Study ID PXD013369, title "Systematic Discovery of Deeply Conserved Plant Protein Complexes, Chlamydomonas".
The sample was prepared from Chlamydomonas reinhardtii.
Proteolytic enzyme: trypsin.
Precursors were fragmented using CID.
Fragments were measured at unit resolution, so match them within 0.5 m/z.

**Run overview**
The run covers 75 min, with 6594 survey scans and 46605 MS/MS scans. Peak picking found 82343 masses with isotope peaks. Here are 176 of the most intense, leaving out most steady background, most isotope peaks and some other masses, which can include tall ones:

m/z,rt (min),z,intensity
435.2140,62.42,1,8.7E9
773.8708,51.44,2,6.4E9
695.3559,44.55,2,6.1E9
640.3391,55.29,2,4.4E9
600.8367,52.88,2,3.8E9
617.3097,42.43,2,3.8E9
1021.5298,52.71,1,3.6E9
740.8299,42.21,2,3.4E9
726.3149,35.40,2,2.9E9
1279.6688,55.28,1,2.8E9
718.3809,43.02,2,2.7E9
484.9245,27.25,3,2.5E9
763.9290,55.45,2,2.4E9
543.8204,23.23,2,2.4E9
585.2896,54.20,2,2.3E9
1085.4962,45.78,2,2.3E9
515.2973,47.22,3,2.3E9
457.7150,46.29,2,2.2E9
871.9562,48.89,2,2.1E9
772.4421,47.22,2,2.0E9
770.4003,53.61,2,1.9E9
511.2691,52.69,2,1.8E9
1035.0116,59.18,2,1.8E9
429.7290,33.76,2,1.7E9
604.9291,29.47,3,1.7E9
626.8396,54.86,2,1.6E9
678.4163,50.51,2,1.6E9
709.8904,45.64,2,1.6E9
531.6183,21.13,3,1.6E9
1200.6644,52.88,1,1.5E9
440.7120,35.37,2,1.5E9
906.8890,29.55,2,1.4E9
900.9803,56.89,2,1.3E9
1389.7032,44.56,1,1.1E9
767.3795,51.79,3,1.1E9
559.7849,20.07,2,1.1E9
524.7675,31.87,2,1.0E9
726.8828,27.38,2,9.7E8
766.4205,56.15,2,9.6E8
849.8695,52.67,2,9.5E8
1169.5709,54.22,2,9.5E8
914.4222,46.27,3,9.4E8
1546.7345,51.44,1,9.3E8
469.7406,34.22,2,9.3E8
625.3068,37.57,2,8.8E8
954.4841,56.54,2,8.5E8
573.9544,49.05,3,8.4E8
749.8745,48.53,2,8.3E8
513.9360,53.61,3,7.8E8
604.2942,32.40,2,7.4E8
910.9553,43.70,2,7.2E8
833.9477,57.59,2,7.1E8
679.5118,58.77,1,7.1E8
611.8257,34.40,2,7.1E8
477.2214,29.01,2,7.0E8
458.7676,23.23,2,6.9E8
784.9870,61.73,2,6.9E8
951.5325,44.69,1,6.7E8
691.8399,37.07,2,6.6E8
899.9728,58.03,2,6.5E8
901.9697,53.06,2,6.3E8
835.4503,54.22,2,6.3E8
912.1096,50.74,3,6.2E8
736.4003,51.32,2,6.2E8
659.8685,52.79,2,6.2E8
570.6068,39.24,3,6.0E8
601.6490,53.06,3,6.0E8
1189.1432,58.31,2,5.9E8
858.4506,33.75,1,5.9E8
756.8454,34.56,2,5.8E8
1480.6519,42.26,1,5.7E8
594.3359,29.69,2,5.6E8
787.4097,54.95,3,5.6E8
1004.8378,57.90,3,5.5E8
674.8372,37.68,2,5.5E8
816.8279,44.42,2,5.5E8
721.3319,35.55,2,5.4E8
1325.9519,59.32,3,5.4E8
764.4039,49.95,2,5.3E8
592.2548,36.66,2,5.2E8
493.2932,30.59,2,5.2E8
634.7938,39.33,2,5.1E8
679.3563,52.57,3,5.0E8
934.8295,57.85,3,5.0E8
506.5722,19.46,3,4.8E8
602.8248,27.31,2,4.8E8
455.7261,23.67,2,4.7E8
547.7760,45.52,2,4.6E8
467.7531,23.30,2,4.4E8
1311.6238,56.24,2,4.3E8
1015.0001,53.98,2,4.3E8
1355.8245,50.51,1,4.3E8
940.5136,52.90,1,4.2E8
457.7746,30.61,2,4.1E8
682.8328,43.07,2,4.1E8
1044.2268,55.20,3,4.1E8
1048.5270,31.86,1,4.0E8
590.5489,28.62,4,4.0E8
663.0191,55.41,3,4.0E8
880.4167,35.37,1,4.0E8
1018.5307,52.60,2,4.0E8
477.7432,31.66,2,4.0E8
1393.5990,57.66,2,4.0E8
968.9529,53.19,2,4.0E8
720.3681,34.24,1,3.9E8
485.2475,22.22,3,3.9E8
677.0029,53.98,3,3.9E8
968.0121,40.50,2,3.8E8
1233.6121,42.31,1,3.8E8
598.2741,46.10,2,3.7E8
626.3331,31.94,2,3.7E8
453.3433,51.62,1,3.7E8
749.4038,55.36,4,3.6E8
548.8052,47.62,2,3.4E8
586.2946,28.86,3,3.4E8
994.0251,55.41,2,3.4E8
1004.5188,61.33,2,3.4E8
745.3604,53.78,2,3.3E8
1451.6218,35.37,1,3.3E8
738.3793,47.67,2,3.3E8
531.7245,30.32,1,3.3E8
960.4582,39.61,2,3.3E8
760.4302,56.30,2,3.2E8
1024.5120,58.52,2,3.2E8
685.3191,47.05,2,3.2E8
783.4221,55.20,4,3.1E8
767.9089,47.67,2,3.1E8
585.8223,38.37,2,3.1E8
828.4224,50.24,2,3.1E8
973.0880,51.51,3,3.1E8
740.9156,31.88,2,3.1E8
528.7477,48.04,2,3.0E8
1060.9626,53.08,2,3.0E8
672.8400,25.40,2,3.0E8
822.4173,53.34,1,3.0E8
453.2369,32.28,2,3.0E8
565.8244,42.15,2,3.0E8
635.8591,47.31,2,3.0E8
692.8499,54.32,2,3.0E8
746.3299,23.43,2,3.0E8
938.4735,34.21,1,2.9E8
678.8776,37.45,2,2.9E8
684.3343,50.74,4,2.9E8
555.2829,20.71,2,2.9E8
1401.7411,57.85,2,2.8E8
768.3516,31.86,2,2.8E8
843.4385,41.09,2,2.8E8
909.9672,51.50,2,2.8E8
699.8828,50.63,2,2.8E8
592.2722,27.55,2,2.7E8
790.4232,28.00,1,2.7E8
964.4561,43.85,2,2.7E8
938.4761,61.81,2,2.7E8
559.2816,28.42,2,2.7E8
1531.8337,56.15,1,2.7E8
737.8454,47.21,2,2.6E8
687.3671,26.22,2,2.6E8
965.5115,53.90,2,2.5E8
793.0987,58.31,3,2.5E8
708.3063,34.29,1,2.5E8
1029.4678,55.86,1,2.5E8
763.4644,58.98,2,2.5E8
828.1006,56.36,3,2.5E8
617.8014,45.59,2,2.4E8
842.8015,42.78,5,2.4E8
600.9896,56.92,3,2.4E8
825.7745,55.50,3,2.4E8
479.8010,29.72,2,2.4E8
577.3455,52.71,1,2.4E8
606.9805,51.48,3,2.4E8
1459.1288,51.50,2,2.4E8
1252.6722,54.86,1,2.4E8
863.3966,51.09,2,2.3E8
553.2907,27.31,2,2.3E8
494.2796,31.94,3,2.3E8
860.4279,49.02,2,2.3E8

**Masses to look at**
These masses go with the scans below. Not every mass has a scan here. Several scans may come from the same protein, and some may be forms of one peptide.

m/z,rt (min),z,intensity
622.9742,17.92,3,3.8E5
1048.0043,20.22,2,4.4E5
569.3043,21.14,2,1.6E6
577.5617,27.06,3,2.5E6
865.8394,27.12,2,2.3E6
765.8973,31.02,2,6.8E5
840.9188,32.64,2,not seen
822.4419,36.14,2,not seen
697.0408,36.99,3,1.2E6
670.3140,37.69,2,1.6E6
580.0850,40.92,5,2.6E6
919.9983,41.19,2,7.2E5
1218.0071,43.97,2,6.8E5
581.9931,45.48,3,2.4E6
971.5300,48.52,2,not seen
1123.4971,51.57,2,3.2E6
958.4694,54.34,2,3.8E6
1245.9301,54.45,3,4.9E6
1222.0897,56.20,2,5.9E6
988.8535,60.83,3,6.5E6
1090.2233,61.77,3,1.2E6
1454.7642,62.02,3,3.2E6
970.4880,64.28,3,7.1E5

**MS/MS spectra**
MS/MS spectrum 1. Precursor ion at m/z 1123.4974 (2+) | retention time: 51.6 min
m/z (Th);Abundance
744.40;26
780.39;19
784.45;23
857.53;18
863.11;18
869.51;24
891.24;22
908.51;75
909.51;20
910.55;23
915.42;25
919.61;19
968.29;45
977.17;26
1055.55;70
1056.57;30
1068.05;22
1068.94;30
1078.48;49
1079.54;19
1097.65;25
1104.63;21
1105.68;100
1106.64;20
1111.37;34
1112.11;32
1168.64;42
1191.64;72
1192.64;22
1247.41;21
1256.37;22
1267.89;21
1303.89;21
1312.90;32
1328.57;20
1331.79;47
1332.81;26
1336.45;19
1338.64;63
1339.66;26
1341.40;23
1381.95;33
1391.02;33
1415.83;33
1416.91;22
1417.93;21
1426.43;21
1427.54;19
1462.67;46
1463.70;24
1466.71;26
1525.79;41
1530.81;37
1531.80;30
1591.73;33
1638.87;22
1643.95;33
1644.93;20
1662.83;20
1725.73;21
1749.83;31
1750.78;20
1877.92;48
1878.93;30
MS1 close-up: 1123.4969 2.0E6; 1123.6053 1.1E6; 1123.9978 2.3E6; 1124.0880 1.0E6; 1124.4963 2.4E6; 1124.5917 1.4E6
Fragment annotation: 780.39 (y6), 784.45 (b8), 908.51 (y8), 909.51 (y8 iso1), 915.42 (b9), 1055.55 (y9), 1056.57 (y9 iso1), 1078.48 (b10), 1079.54 (b10 iso1), 1168.64 (y10), 1191.64 (b11), 1192.64 (b11 iso1), 1331.79 (y11), 1332.81 (y11 iso1), 1338.64 (b12), 1339.66 (b12 iso1), 1462.67 (y12), 1463.70 (y12 iso1), 1466.71 (b14), 1591.73 (y13), 1662.83 (y14), 1725.73 (b16), 1749.83 (y15), 1750.78 (y15 iso1), 1877.92 (y17), 1878.93 (y17 iso1)
Leading candidate: HAC(+57.02)GASAEMYLFGAC(+57.02)VTSWK
Confidence: very high, 99%
Close rivals: nothing close
From: glucose-6-phosphate 1-epimerase (Q9M6D7)

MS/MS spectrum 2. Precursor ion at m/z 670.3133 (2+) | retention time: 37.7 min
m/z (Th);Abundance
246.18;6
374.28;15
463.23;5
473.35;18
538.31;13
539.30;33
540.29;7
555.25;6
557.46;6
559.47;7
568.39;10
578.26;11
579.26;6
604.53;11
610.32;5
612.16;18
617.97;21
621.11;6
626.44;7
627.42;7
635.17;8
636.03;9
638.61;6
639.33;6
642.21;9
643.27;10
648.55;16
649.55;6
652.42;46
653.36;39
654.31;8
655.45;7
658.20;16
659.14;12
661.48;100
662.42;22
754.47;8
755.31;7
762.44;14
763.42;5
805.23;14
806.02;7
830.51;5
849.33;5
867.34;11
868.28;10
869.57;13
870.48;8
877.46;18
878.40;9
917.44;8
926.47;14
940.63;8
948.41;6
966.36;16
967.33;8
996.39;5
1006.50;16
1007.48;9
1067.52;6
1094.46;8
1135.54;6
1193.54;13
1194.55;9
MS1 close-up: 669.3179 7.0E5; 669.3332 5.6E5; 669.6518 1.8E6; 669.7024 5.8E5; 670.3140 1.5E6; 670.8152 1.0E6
Fragment annotation: 246.18 (y2), 374.28 (y3), 463.23 (b4), 473.35 (y4), 568.39 (y10²⁺), 578.26 (b5), 762.44 (y7), 763.42 (y7 iso1), 849.33 (b8-H2O), 867.34 (b8), 877.46 (y8), 878.40 (y8 iso1), 948.41 (b9-H2O), 966.36 (b9), 967.33 (b9 iso1), 1006.50 (y9), 1007.48 (y9 iso1), 1094.46 (b10), 1135.54 (y10), 1193.54 (b11), 1194.55 (b11 iso1)
Leading candidate: GFEEDTGMVQVK
Confidence: very high, 99%
Close rivals: nothing close
From: Scaffold protein Nfu/NifU N-terminal domain-containing protein (CHLRE_12g504150v5, A0A2K3D318)

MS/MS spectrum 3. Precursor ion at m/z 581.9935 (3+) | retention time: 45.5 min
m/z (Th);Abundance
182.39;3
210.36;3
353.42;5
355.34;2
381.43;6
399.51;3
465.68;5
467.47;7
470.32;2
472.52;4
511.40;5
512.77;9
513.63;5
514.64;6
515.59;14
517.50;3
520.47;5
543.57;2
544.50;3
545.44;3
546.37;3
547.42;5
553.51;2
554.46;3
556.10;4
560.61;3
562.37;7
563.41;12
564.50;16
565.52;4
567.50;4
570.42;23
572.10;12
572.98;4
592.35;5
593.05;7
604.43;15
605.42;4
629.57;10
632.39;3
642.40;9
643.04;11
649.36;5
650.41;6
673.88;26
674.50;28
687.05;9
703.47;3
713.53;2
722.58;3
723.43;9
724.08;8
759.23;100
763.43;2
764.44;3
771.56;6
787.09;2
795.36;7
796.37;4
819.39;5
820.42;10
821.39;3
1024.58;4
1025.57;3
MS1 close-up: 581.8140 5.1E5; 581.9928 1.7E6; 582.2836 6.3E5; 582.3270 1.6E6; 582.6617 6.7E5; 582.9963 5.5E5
Fragment annotation: 512.77 (b9-NH3²⁺ or b9-H2O²⁺), 547.42 (y4), 592.35 (y10²⁺), 604.43 (y5), 605.42 (y5 iso1), 643.04 (b12²⁺), 673.88 (y11²⁺), 703.47 (y6), 723.43 (y12²⁺), 759.23 (y13²⁺)
Leading candidate: QVAVYRPNLVGSWVR
Confidence: very high, 99%
Close rivals: nothing close
From: Uncharacterized protein (CHLRE_03g192000v5, A8IWD6)

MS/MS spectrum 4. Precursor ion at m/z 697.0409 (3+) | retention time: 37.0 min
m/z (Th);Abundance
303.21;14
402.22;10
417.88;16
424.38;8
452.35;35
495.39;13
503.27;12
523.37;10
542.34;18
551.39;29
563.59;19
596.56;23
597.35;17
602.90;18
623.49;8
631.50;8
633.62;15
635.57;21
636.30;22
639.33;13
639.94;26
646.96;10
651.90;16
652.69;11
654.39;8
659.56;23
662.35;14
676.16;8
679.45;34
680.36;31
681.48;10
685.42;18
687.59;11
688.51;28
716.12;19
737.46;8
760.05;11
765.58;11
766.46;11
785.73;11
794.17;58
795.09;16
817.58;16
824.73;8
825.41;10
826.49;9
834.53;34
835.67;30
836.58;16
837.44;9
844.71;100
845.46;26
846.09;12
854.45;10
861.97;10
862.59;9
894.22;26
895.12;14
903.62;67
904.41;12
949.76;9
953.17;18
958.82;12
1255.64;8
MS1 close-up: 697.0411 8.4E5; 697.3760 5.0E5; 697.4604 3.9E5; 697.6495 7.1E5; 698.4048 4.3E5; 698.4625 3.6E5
Fragment annotation: 303.21 (b2), 402.22 (b3), 417.88 (y8²⁺), 495.39 (y5), 503.27 (b4), 563.59 (y17³⁺), 596.56 (y18³⁺), 623.49 (y6), 651.90 (y13²⁺), 716.12 (y14²⁺), 737.46 (y7), 765.58 (y15²⁺), 794.17 (y16²⁺), 834.53 (y8), 844.71 (y17²⁺), 894.22 (y18²⁺), 958.82 (y19²⁺), 1255.64 (b12)
Leading candidate: (+42.01)-MEVTGVKPGSLNPNKPPGPK
Confidence: very high, 99%
Close rivals: nothing close
From: Uncharacterized protein (CHLRE_07g328750v5, A8IHG3)

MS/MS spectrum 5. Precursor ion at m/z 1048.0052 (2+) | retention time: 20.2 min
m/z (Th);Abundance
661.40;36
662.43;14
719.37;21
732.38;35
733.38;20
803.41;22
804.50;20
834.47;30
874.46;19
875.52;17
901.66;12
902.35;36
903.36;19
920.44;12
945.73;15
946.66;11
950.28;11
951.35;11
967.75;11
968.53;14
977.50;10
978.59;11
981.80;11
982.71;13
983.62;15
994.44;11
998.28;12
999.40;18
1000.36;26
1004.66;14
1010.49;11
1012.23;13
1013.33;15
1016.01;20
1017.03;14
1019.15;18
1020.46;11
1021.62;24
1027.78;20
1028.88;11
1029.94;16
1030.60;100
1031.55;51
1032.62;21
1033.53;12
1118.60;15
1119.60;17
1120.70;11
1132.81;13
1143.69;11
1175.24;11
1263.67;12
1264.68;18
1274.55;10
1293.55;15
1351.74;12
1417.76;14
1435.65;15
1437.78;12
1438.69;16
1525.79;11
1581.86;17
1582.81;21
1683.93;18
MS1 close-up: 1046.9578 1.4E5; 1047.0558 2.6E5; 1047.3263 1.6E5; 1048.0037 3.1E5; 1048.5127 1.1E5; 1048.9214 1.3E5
Fragment annotation: 661.40 (y7), 662.43 (y7 iso1), 719.37 (y17²⁺), 732.38 (y8), 733.38 (y8 iso1), 803.41 (y9), 874.46 (y10), 1119.60 (y13), 1120.70 (y13 iso1), 1263.67 (y15), 1274.55 (b17-H2O), 1437.78 (y17), 1581.86 (y19)
Leading candidate: AAGAAATGSSSGSSSAAAAGTSAVAR
Confidence: high, 90%
Close rivals: nothing close
From: Regulator of MON1-CCZ1 complex N-terminal domain-containing protein (CHLRE_08g370250v5, A0A2K3DH82)

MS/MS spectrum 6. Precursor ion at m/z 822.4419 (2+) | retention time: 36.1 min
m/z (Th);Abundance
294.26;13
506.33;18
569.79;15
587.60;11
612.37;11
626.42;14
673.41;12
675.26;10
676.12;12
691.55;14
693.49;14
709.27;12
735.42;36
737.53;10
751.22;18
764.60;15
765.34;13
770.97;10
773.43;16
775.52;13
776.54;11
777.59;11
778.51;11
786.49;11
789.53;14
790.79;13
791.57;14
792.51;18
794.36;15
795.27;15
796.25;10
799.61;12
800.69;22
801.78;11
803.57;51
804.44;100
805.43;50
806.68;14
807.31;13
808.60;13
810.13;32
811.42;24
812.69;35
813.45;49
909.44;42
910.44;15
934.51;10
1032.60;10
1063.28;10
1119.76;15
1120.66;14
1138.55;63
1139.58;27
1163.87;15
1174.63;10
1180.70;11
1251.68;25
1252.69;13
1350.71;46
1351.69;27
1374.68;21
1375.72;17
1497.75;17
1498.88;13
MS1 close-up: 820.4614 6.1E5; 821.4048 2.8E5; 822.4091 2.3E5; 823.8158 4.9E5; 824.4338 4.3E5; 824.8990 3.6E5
Fragment annotation: 294.26 (y2), 506.33 (y4), 569.79 (b11²⁺), 626.42 (b12²⁺), 735.42 (y7), 794.36 (b7), 813.45 (prec-H2O²⁺), 909.44 (b8), 910.44 (b8 iso1), 1138.55 (b11), 1139.58 (b11 iso1), 1251.68 (b12), 1252.69 (b12 iso1), 1350.71 (b13), 1351.69 (b13 iso1), 1374.68 (y13), 1375.72 (y13 iso1), 1497.75 (b14), 1498.88 (b14 iso1)
Leading candidate: IRPAVQEDGGDIVFK
Confidence: very high, 99%
Close rivals: nothing close
From: Scaffold protein Nfu/NifU N-terminal domain-containing protein (CHLRE_12g504150v5, A0A2K3D318)

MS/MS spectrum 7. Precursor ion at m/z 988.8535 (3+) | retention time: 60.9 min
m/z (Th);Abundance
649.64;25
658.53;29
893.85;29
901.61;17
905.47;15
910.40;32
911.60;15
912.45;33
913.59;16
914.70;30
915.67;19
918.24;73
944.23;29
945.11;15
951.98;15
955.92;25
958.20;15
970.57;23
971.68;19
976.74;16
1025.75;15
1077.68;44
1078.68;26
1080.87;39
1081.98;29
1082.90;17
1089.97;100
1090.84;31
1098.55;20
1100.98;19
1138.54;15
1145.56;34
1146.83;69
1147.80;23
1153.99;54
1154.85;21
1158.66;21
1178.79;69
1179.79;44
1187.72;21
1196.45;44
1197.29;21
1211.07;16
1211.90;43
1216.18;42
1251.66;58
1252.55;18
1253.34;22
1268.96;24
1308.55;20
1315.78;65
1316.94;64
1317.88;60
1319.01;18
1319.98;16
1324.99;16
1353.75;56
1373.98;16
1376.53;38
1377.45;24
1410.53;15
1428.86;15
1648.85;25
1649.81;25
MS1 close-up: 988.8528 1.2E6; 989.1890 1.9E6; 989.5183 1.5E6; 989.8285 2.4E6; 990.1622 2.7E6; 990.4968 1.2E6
Fragment annotation: 658.53 (b6 or y11²⁺), 893.85 (b16²⁺), 910.40 (y16²⁺), 914.70 (y8), 915.67 (y8 iso1), 918.24 (y24³⁺), 944.23 (b17²⁺), 955.92 (y25³⁺), 1025.75 (b18²⁺), 1077.68 (y9), 1078.68 (y9 iso1), 1089.97 (y19²⁺), 1145.56 (b10), 1146.83 (b20²⁺), 1153.99 (y20²⁺), 1178.79 (y10), 1179.79 (y10 iso1), 1196.45 (b21²⁺), 1211.07 (y21²⁺), 1268.96 (y22²⁺), 1315.78 (y11), 1316.94 (y11 iso1), 1373.98 (b24²⁺), 1376.53 (y24²⁺), 1428.86 (y12), 1648.85 (b15), 1649.81 (b15 iso1)
Leading candidate: VINTDDKPFDFTAALHTYIEVLEIAK at M+1
Confidence: very high, 99%
Close rivals: nothing close
From: glucose-6-phosphate 1-epimerase (Q9M6D7)

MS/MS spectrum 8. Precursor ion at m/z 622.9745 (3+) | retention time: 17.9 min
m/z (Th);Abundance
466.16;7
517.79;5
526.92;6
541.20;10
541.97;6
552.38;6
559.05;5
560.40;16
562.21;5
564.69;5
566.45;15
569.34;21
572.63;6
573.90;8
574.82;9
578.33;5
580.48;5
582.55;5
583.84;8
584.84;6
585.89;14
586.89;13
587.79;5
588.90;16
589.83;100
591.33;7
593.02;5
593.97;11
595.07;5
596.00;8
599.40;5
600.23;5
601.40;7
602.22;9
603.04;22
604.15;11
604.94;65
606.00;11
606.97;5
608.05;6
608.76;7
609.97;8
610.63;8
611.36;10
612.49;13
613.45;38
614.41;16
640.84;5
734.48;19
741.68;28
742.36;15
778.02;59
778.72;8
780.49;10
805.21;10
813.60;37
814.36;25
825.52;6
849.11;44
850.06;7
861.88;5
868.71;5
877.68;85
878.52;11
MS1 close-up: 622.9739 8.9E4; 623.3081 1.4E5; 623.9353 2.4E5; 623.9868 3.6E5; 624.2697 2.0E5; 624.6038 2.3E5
Fragment annotation: 612.49 (y12²⁺), 734.48 (y14²⁺), 778.02 (y15²⁺), 813.60 (y16²⁺), 849.11 (y17²⁺), 877.68 (y18²⁺)
Leading candidate: IGAASDEEEGEAKPAAPPK
Confidence: high, 90%
Close rivals: nothing close
From: Scaffold protein Nfu/NifU N-terminal domain-containing protein (CHLRE_12g504150v5, A0A2K3D318)

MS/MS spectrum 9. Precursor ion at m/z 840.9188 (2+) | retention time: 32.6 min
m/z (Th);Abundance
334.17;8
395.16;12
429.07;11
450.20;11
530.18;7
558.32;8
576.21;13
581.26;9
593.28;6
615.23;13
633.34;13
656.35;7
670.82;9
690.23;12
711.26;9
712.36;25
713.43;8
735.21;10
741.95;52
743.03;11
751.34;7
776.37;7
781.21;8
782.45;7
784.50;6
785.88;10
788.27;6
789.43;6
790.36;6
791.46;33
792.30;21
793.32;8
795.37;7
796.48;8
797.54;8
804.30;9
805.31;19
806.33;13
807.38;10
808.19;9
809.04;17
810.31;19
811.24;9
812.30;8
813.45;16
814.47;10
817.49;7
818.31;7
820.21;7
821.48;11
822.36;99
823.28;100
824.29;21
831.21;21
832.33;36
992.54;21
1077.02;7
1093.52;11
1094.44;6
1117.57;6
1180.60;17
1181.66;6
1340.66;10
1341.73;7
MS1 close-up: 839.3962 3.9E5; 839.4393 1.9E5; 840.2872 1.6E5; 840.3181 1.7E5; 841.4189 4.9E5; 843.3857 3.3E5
Fragment annotation: 670.82 (y12²⁺), 735.21 (y7 or y14²⁺), 784.50 (y15²⁺), 992.54 (y9), 1093.52 (y10), 1094.44 (y10 iso1), 1180.60 (y11), 1181.66 (y11 iso1), 1340.66 (y12), 1341.73 (y12 iso1)
Leading candidate: LVGAC(+57.02)STC(+57.02)PSSTVTLK
Confidence: high, 90%
Close rivals: nothing close
From: Scaffold protein Nfu/NifU N-terminal domain-containing protein (CHLRE_12g504150v5, A0A2K3D318)

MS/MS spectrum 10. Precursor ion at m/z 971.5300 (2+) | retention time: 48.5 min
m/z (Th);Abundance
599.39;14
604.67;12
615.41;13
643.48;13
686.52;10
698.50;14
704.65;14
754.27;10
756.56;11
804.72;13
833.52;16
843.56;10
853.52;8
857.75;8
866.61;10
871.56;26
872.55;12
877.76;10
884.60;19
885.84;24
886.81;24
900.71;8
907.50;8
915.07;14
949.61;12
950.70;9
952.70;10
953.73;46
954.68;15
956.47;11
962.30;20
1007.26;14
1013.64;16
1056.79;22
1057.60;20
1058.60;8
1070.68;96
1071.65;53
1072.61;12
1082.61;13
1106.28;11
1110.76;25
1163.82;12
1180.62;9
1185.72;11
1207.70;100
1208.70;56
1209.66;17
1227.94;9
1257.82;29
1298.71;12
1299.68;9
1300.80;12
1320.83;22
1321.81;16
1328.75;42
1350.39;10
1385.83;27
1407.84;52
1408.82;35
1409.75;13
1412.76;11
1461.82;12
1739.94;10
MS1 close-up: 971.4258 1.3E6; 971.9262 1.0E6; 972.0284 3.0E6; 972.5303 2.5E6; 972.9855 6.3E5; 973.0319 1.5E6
Fragment annotation: 604.67 (y10²⁺), 643.48 (y5), 704.65 (y12²⁺), 756.56 (y6), 804.72 (y14²⁺), 843.56 (a8), 853.52 (b8-H2O), 866.61 (y7-H2O), 871.56 (b8), 872.55 (b8 iso1), 884.60 (y7), 962.30 (prec-H2O²⁺), 1013.64 (y8), 1070.68 (y9), 1071.65 (y9 iso1), 1185.72 (b11), 1207.70 (y10), 1208.70 (y10 iso1), 1298.71 (b12), 1299.68 (b12 iso1), 1320.83 (y11), 1321.81 (y11 iso1), 1407.84 (y12), 1408.82 (y12 iso1), 1412.76 (b13)
Leading candidate: AVYTVSLHGEQLNLQLR at M+1
Confidence: very high, 99%
Close rivals: nothing close
From: glucose-6-phosphate 1-epimerase (Q9M6D7)

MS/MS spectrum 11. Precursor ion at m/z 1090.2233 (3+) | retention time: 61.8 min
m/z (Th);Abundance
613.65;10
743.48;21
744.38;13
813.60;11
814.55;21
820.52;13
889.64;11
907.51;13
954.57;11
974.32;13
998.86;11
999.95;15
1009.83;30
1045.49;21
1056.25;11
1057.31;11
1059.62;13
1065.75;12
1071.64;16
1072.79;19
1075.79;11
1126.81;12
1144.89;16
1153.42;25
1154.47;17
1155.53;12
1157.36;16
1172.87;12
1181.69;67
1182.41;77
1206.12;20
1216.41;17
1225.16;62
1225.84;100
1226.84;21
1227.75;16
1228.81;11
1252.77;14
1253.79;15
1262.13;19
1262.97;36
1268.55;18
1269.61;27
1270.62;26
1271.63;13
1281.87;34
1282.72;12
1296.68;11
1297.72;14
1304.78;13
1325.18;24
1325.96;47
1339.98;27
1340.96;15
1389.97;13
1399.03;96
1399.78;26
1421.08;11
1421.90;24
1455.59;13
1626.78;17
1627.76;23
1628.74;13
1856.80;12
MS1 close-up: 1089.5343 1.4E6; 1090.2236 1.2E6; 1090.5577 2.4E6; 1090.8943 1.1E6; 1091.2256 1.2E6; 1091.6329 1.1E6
Fragment annotation: 820.52 (b7), 907.51 (b8), 974.32 (y17²⁺), 1009.83 (y18²⁺), 1045.49 (y19²⁺), 1144.89 (b22²⁺), 1153.42 (y21²⁺), 1181.69 (y22²⁺), 1225.16 (y23²⁺), 1281.87 (y24²⁺), 1325.18 (y25²⁺), 1399.03 (y26²⁺), 1455.59 (y27²⁺)
Leading candidate: DMLIFSLSGDTAALQVEQLAALEHDAPVWK
Confidence: high, 90%
Close rivals: nothing close
From: Uncharacterized protein (CHLRE_03g192000v5, A8IWD6)

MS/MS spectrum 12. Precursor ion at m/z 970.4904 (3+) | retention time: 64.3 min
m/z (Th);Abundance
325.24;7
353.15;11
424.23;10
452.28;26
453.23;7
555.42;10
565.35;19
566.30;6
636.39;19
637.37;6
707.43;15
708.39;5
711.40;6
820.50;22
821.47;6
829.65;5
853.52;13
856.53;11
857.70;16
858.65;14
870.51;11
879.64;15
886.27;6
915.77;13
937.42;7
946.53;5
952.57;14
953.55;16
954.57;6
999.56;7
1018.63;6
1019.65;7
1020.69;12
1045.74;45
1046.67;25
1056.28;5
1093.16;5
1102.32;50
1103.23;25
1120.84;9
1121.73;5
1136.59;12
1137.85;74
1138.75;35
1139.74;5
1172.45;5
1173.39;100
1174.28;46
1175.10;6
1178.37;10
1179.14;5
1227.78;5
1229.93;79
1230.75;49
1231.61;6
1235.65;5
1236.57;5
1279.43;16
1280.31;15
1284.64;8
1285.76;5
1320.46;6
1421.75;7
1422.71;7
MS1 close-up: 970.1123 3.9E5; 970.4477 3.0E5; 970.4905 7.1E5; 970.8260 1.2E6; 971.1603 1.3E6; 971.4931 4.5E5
Fragment annotation: 353.15 (b4), 424.23 (a5), 452.28 (b5), 453.23 (b5 iso1), 555.42 (y5), 565.35 (b6), 566.30 (b6 iso1), 636.39 (b7), 637.37 (b7 iso1), 707.43 (b8), 708.39 (b8 iso1), 711.40 (y12²⁺), 820.50 (b9), 821.47 (b9 iso1), 853.52 (y8-NH3 or y23³⁺), 856.53 (b24³⁺), 870.51 (y8), 915.77 (y16²⁺), 999.56 (y9), 1020.69 (b19²⁺), 1045.74 (y18²⁺), 1056.28 (b20²⁺), 1093.16 (y19-H2O²⁺), 1102.32 (y19²⁺), 1120.84 (b21²⁺), 1136.59 (y10), 1137.85 (y20²⁺), 1173.39 (y21²⁺), 1178.37 (b22²⁺), 1227.78 (b23²⁺), 1229.93 (y22²⁺), 1235.65 (y11), 1279.43 (y23²⁺), 1421.75 (y12), 1422.71 (y12 iso1)
Leading candidate: (-17.03)-QAGLVLAALMEDGHVWVHEAEDVLAPR
Confidence: very high, 99%
Close rivals: nothing close
From: Uncharacterized protein (CHLRE_03g192000v5, A8IWD6)

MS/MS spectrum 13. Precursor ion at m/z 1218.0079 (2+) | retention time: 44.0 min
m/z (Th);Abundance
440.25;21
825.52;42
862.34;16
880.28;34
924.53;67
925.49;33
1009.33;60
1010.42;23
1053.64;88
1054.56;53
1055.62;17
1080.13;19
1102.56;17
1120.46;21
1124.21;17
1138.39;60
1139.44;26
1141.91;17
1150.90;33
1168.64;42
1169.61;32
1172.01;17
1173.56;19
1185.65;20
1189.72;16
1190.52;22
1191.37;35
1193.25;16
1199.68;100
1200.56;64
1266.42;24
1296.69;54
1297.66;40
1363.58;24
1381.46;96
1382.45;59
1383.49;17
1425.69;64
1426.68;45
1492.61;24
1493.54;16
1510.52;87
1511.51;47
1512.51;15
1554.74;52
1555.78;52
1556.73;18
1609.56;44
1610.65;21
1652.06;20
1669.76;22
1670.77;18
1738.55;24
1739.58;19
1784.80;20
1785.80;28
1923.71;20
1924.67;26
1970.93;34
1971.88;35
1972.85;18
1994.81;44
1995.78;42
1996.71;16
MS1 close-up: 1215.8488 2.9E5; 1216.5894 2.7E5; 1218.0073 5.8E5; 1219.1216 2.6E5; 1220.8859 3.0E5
Fragment annotation: 440.25 (b4), 825.52 (b8), 862.34 (y9-H2O), 880.28 (y9), 924.53 (b9), 925.49 (b9 iso1), 1009.33 (y10), 1010.42 (y10 iso1), 1053.64 (b10), 1054.56 (b10 iso1), 1120.46 (y11-H2O), 1138.39 (y11), 1139.44 (y11 iso1), 1168.64 (b11), 1169.61 (b11 iso1), 1266.42 (y12), 1296.69 (b12), 1297.66 (b12 iso1), 1381.46 (y13), 1382.45 (y13 iso1), 1425.69 (b13), 1426.68 (b13 iso1), 1510.52 (y14), 1511.51 (y14 iso1), 1554.74 (b14), 1555.78 (b14 iso1), 1609.56 (y15), 1610.65 (y15 iso1), 1669.76 (b15), 1670.77 (b15 iso1), 1738.55 (y16), 1739.58 (y16 iso1), 1784.80 (b16), 1923.71 (y18), 1924.67 (y18 iso1), 1970.93 (b18), 1971.88 (b18 iso1), 1994.81 (y19), 1995.78 (y19 iso1)
Leading candidate: QVLVAGQEVEDQEEDDGEEGGSD at M+1
Confidence: low, 55%
Close rivals: VQLVAGQEVEDQEEDDGEEGGSD at M+1 (low, 40%)
The peaks leave doubt about the order of one residue pair.
From: Uncharacterized protein (CHLRE_03g192000v5, A8IWD6), if the peptide is right

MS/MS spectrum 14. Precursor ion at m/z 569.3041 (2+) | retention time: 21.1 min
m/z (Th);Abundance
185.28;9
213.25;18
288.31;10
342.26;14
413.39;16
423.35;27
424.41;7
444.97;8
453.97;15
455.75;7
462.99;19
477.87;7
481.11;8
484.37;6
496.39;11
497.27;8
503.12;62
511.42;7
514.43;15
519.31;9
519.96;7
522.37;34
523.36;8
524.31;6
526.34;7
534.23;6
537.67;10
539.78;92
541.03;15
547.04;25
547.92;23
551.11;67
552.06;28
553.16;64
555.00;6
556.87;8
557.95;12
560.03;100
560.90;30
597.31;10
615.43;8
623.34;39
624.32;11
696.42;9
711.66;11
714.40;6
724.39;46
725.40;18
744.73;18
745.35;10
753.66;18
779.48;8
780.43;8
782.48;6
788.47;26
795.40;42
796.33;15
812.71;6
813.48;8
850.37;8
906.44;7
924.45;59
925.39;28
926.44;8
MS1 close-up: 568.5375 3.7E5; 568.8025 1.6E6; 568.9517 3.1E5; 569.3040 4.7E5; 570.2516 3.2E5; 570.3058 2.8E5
Fragment annotation: 185.28 (a2), 213.25 (b2), 342.26 (b3), 413.39 (b4), 423.35 (y3), 424.41 (y3 iso1), 462.99 (y8²⁺), 496.39 (b5-H2O), 514.43 (b5), 519.31 (y9²⁺), 522.37 (y4), 523.36 (y4 iso1), 560.03 (prec-H2O²⁺), 597.31 (b6-H2O), 615.43 (b6), 623.34 (y5), 624.32 (y5 iso1), 696.42 (b7-H2O), 714.40 (b7), 724.39 (y6), 725.40 (y6 iso1), 795.40 (y7), 796.33 (y7 iso1), 906.44 (y8-H2O), 924.45 (y8), 925.39 (y8 iso1)
Leading candidate: VLEATTVM(+15.99)TR at M+1
Confidence: very high, 99%
Close rivals: nothing close
From: Single-stranded DNA binding protein Ssb-like OB fold domain-containing protein (CHLRE_03g208000v5, A8IX19)

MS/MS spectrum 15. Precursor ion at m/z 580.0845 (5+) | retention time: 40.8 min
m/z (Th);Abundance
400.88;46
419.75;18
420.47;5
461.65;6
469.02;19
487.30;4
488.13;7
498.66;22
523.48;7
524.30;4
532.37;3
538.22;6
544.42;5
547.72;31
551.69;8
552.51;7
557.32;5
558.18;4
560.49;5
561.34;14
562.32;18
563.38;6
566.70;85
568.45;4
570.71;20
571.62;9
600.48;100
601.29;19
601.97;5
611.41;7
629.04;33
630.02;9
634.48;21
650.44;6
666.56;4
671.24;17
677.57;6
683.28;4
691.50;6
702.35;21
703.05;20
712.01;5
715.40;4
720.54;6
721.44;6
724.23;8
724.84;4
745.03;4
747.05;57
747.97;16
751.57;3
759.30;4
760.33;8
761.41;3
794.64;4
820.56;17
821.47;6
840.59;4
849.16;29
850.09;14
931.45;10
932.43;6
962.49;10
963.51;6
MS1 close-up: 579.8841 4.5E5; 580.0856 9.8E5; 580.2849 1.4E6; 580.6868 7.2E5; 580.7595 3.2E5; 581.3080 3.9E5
Fragment annotation: 547.72 (b15³⁺), 566.70 (b16³⁺), 600.48 (y11²⁺), 629.04 (y12²⁺), 634.48 (b12²⁺), 702.35 (y13²⁺), 715.40 (y6), 724.23 (y19³⁺), 747.05 (b14²⁺), 820.56 (b15²⁺), 849.16 (b16²⁺)
Leading candidate: SKPISGGVPHC(+57.02)FPQFGPGAMQQHGFAR at M+1
Confidence: very high, 98%
Close rivals: nothing close
From: glucose-6-phosphate 1-epimerase (Q9M6D7)

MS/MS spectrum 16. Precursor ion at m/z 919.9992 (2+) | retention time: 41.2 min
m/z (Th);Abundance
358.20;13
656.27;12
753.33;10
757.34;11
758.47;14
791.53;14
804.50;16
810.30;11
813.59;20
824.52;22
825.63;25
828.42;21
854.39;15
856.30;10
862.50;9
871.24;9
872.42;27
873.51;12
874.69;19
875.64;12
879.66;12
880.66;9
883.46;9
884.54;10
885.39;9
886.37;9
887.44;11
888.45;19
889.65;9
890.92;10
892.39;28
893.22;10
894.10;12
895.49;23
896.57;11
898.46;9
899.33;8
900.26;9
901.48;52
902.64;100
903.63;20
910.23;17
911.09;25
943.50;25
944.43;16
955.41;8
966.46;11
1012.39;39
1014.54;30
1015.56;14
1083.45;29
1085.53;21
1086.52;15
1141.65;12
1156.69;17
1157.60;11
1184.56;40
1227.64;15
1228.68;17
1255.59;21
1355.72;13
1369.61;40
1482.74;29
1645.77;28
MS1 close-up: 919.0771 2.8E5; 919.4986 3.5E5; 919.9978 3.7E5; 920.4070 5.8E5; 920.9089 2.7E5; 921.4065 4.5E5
Fragment annotation: 753.33 (b8), 758.47 (y7), 824.52 (b9), 872.42 (y8), 873.51 (y8 iso1), 895.49 (b10), 896.57 (b10 iso1), 943.50 (y9), 944.43 (y9 iso1), 966.46 (b11), 1014.54 (y10), 1015.56 (y10 iso1), 1085.53 (y11), 1086.52 (y11 iso1), 1156.69 (y12), 1157.60 (y12 iso1), 1227.64 (y13), 1355.72 (y14), 1645.77 (b18-H2O)
Leading candidate: LAAQVQAAAAANGEANVLR at M+1
Confidence: very high, 99%
Close rivals: nothing close
From: Uncharacterized protein (CHLRE_17g707900v5, A8IR98)

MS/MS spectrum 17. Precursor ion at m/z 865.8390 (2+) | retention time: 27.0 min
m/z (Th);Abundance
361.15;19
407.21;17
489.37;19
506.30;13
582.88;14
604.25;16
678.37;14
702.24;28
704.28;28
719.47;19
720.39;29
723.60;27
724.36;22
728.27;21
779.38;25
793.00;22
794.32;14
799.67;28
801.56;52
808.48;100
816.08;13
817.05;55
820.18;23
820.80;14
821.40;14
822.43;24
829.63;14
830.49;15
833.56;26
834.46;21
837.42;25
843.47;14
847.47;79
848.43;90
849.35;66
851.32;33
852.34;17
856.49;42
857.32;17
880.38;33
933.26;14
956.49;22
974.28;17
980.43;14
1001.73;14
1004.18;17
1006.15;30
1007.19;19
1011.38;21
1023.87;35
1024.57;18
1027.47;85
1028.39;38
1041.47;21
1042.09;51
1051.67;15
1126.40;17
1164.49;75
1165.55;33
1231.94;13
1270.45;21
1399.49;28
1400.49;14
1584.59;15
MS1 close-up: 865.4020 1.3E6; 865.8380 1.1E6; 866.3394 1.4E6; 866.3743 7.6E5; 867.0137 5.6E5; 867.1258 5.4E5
Fragment annotation: 506.30 (b7²⁺), 582.88 (y9²⁺), 704.28 (b5), 720.39 (y6), 728.27 (y11²⁺), 793.00 (b12²⁺), 808.48 (y12²⁺), 851.32 (b6), 852.34 (b6 iso1), 856.49 (prec-H2O²⁺), 880.38 (y7), 1011.38 (b7), 1027.47 (y8), 1028.39 (y8 iso1), 1164.49 (y9), 1165.55 (y9 iso1), 1270.45 (b9), 1399.49 (b10), 1400.49 (b10 iso1), 1584.59 (b12)
Leading candidate: DC(+57.02)YQHFC(+57.02)C(+57.02)VENAK
Confidence: very high, 99%
Close rivals: nothing close
From: glucose-6-phosphate 1-epimerase (Q9M6D7)

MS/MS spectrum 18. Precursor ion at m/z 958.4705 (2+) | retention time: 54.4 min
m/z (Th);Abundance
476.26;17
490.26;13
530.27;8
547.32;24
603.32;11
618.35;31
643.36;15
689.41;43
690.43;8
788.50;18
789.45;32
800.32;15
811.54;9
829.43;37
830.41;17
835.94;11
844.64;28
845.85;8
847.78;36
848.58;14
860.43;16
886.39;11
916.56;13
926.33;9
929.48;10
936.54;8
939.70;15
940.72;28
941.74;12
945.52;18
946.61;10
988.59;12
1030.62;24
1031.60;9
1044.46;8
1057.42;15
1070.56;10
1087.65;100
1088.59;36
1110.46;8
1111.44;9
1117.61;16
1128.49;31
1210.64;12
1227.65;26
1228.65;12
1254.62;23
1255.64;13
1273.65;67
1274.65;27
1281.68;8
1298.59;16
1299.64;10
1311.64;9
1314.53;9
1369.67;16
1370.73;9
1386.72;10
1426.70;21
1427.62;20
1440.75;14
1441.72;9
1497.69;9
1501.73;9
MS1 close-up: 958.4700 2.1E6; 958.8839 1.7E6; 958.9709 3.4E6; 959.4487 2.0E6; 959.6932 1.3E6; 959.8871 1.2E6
Fragment annotation: 476.26 (y4), 547.32 (y5), 618.35 (y6), 643.36 (b5), 689.41 (y7), 690.43 (y7 iso1), 788.50 (y8), 829.43 (b6), 830.41 (b6 iso1), 844.64 (y15²⁺), 886.39 (b7), 916.56 (y9), 1030.62 (y10), 1031.60 (y10 iso1), 1070.56 (y11-NH3), 1087.65 (y11), 1088.59 (y11 iso1), 1110.46 (b9-H2O), 1111.44 (b9-NH3), 1128.49 (b9), 1210.64 (b10-NH3), 1227.65 (b10), 1228.65 (b10 iso1), 1273.65 (y12), 1274.65 (y12 iso1), 1281.68 (b11-NH3), 1298.59 (b11), 1299.64 (b11 iso1), 1369.67 (b12), 1370.73 (b12 iso1), 1386.72 (y13), 1440.75 (b13), 1441.72 (b13 iso1), 1501.73 (y14)
Leading candidate: VEWDLWGNQVAAATEAR
Confidence: very high, 99%
Close rivals: nothing close
From: Uncharacterized protein (CHLRE_03g192000v5, A8IWD6)

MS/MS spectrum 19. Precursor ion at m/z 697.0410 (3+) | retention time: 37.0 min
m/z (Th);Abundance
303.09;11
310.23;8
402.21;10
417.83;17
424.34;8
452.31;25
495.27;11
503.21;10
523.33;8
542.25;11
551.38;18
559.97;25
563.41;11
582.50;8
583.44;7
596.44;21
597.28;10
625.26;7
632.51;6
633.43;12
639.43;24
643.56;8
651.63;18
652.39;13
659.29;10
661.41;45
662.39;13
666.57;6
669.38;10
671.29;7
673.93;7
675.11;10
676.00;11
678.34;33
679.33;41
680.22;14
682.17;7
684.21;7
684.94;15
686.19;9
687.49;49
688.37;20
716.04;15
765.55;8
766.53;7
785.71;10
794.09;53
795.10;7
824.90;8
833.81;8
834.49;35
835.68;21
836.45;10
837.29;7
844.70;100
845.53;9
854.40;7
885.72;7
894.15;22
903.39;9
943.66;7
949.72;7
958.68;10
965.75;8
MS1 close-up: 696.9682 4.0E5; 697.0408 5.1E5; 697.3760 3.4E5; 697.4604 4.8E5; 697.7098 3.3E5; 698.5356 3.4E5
Same precursor as scan 4 and at about the same time. Shared peaks include that scan's y8, y8²⁺, y14²⁺, y15²⁺, y16²⁺, y17²⁺, y18²⁺ and y19²⁺.
Fragment annotation: 303.09 (b2), 402.21 (b3), 417.83 (y8²⁺), 495.27 (y5), 503.21 (b4), 542.25 (b5-H2O), 659.29 (b6), 716.04 (y14²⁺), 765.55 (y15²⁺), 794.09 (y16²⁺), 834.49 (y8), 835.68 (y8 iso1), 844.70 (y17²⁺), 894.15 (y18²⁺), 958.68 (y19²⁺)
Leading candidate: (+42.01)-MEVTGVKPGSLNPNKPPGPK
Confidence: high, 90%
Close rivals: nothing close
From: Uncharacterized protein (CHLRE_07g328750v5, A8IHG3)

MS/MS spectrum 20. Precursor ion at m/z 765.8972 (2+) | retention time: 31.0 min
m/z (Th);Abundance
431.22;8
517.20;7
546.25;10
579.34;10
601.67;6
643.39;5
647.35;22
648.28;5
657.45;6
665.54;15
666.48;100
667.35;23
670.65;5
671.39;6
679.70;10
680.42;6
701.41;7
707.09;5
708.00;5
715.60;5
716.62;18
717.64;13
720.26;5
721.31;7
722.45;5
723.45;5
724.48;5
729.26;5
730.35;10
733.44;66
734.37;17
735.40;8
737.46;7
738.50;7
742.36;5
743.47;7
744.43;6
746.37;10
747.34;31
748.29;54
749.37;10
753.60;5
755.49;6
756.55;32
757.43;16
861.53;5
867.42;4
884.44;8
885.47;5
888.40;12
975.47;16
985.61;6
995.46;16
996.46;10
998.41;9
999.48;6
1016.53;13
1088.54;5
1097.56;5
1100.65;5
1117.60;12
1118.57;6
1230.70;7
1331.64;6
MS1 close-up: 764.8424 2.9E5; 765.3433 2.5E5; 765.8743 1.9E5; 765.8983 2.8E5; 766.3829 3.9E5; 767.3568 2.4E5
Fragment annotation: 431.22 (y4), 546.25 (y5), 643.39 (b6), 647.35 (y6), 648.28 (y6 iso1), 742.36 (y7-H2O), 756.55 (prec-H2O²⁺), 867.42 (b8-NH3), 884.44 (b8), 885.47 (b8 iso1), 888.40 (y8), 985.61 (b9), 1016.53 (y9), 1100.65 (b10), 1117.60 (y10), 1118.57 (y10 iso1), 1230.70 (y11)
Leading candidate: TAQLTQQLTDANAR
Confidence: very high, 99%
Close rivals: nothing close
From: Uncharacterized protein (CHLRE_17g707900v5, A8IR98)

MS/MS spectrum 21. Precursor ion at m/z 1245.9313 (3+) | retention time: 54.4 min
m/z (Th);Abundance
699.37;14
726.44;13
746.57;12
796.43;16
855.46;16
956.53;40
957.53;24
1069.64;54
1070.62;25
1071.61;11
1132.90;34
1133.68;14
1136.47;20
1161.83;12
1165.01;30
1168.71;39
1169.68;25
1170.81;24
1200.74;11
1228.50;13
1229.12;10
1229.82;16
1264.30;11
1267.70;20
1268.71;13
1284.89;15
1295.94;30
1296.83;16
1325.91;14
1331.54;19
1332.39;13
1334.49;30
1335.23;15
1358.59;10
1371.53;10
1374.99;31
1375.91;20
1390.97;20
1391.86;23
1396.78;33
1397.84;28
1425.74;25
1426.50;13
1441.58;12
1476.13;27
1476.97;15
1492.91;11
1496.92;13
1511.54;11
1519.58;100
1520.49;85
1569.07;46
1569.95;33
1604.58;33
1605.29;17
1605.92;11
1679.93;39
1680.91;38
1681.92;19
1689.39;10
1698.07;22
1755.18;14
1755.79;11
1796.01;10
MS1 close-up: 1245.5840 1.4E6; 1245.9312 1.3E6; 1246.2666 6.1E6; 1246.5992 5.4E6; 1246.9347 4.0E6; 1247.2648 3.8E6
Fragment annotation: 699.37 (b6), 726.44 (y6), 855.46 (y7), 956.53 (y8), 957.53 (y8 iso1), 1069.64 (y9), 1070.62 (y9 iso1), 1132.90 (y20²⁺), 1161.83 (b22-H2O²⁺), 1168.71 (y10), 1169.68 (y10 iso1), 1267.70 (y11), 1268.71 (y11 iso1), 1284.89 (b24²⁺), 1295.94 (y23²⁺), 1331.54 (y24²⁺), 1334.49 (b25²⁺), 1358.59 (b13), 1374.99 (y25²⁺), 1390.97 (b26²⁺), 1396.78 (y12), 1397.84 (y12 iso1), 1441.58 (b27²⁺), 1496.92 (b28-H2O²⁺), 1519.58 (y28²⁺), 1569.07 (y29²⁺), 1604.58 (y30²⁺), 1679.93 (y15), 1680.91 (y15 iso1), 1755.18 (y32²⁺)
Leading candidate: NLDWAVSTTSADPNPDEKDPSVEVVLTESDYTLK
Confidence: very high, 99%
Close rivals: nothing close
From: glucose-6-phosphate 1-epimerase (Q9M6D7)

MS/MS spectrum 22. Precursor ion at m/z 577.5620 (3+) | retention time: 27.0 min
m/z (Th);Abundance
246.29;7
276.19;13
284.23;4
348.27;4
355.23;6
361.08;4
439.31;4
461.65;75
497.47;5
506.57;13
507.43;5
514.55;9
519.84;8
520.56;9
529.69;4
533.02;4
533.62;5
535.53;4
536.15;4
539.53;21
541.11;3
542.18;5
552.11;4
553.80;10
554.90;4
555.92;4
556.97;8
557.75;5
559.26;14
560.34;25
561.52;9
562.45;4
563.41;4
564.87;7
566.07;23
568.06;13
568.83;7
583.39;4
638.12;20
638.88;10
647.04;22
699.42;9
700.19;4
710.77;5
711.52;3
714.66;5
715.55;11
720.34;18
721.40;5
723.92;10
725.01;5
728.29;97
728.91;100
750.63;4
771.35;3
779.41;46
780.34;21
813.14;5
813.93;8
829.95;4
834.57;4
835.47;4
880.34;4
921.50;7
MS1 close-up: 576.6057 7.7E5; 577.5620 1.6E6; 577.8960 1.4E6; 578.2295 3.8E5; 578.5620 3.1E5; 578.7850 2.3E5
The same neutral mass as scan 17, at another charge and at about the same time. Shared peaks include scan 17's b7²⁺, y6, y7 and y11²⁺.
Fragment annotation: 276.19 (b2), 439.31 (b3), 461.65 (y4), 506.57 (b7²⁺), 514.55 (y8²⁺), 539.53 (y12³⁺), 560.34 (y5), 561.52 (y5 iso1), 647.04 (y10²⁺), 720.34 (y6), 721.40 (y6 iso1), 728.29 (y11²⁺), 880.34 (y7)
Leading candidate: DC(+57.02)YQHFC(+57.02)C(+57.02)VENAK
Confidence: very high, 99%
Close rivals: nothing close
From: glucose-6-phosphate 1-epimerase (Q9M6D7)

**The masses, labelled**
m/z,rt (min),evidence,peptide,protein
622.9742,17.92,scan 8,IGAASDEEEGEAKPAAPPK,Scaffold protein Nfu/NifU N-terminal domain-containing protein (A0A2K3D318)
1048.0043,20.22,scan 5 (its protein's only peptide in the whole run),AAGAAATGSSSGSSSAAAAGTSAVAR,Regulator of MON1-CCZ1 complex N-terminal domain-containing protein (A0A2K3DH82) (rests on one peptide)
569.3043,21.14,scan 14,VLEATTVM(+15.99)TR at M+1,Single-stranded DNA binding protein Ssb-like OB fold domain-containing protein (A8IX19)
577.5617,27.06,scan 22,DC(+57.02)YQHFC(+57.02)C(+57.02)VENAK,glucose-6-phosphate 1-epimerase (Q9M6D7)
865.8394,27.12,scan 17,DC(+57.02)YQHFC(+57.02)C(+57.02)VENAK,glucose-6-phosphate 1-epimerase (Q9M6D7)
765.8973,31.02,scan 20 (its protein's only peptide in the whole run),TAQLTQQLTDANAR,Uncharacterized protein (A8IR98) (rests on one peptide)
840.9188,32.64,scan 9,LVGAC(+57.02)STC(+57.02)PSSTVTLK,Scaffold protein Nfu/NifU N-terminal domain-containing protein (A0A2K3D318)
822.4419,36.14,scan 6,IRPAVQEDGGDIVFK,Scaffold protein Nfu/NifU N-terminal domain-containing protein (A0A2K3D318)
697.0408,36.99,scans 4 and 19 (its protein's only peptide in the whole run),(+42.01)-MEVTGVKPGSLNPNKPPGPK,Uncharacterized protein (A8IHG3) (rests on one peptide)
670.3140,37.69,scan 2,GFEEDTGMVQVK,Scaffold protein Nfu/NifU N-terminal domain-containing protein (A0A2K3D318)
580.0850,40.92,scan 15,SKPISGGVPHC(+57.02)FPQFGPGAMQQHGFAR at M+1,glucose-6-phosphate 1-epimerase (Q9M6D7)
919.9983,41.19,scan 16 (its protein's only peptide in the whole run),LAAQVQAAAAANGEANVLR at M+1,Uncharacterized protein (A8IR98) (rests on one peptide)
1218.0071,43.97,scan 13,QVLVAGQEVEDQEEDDGEEGGSD at M+1 (uncertain),"Uncharacterized protein (A8IWD6), if the peptide is right"
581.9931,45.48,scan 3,QVAVYRPNLVGSWVR,Uncharacterized protein (A8IWD6)
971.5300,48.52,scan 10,AVYTVSLHGEQLNLQLR at M+1,glucose-6-phosphate 1-epimerase (Q9M6D7)
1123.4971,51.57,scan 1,HAC(+57.02)GASAEMYLFGAC(+57.02)VTSWK,glucose-6-phosphate 1-epimerase (Q9M6D7)
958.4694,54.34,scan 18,VEWDLWGNQVAAATEAR,Uncharacterized protein (A8IWD6)
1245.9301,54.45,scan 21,NLDWAVSTTSADPNPDEKDPSVEVVLTESDYTLK,glucose-6-phosphate 1-epimerase (Q9M6D7)
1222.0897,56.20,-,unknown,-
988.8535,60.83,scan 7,VINTDDKPFDFTAALHTYIEVLEIAK at M+1,glucose-6-phosphate 1-epimerase (Q9M6D7)
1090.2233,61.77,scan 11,DMLIFSLSGDTAALQVEQLAALEHDAPVWK,Uncharacterized protein (A8IWD6)
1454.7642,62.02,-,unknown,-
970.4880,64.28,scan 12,(-17.03)-QAGLVLAALMEDGHVWVHEAEDVLAPR,Uncharacterized protein (A8IWD6)

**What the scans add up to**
- Scans 1, 7, 10, 15, 17, 21 and 22: 6 peptides of glucose-6-phosphate 1-epimerase (Q9M6D7). These scans cover residues 59-78, 97-157, 165-207 and 286-298 of its 338 residues.
- Scans 2, 6, 8 and 9: 4 peptides of Scaffold protein Nfu/NifU N-terminal domain-containing protein (CHLRE_12g504150v5, A0A2K3D318). These scans cover residues 189-231 and 271-289 of its 300 residues.
- Scans 3, 11, 12 and 18: 4 peptides of Uncharacterized protein (CHLRE_03g192000v5, A8IWD6). These scans cover residues 139-165 and 254-315 of its 338 residues. Scan 13 may belong here too.
- Scans 16 and 20: 2 peptides of Uncharacterized protein (CHLRE_17g707900v5, A8IR98). These scans cover residues 63-76 and 156-174 of its 355 residues.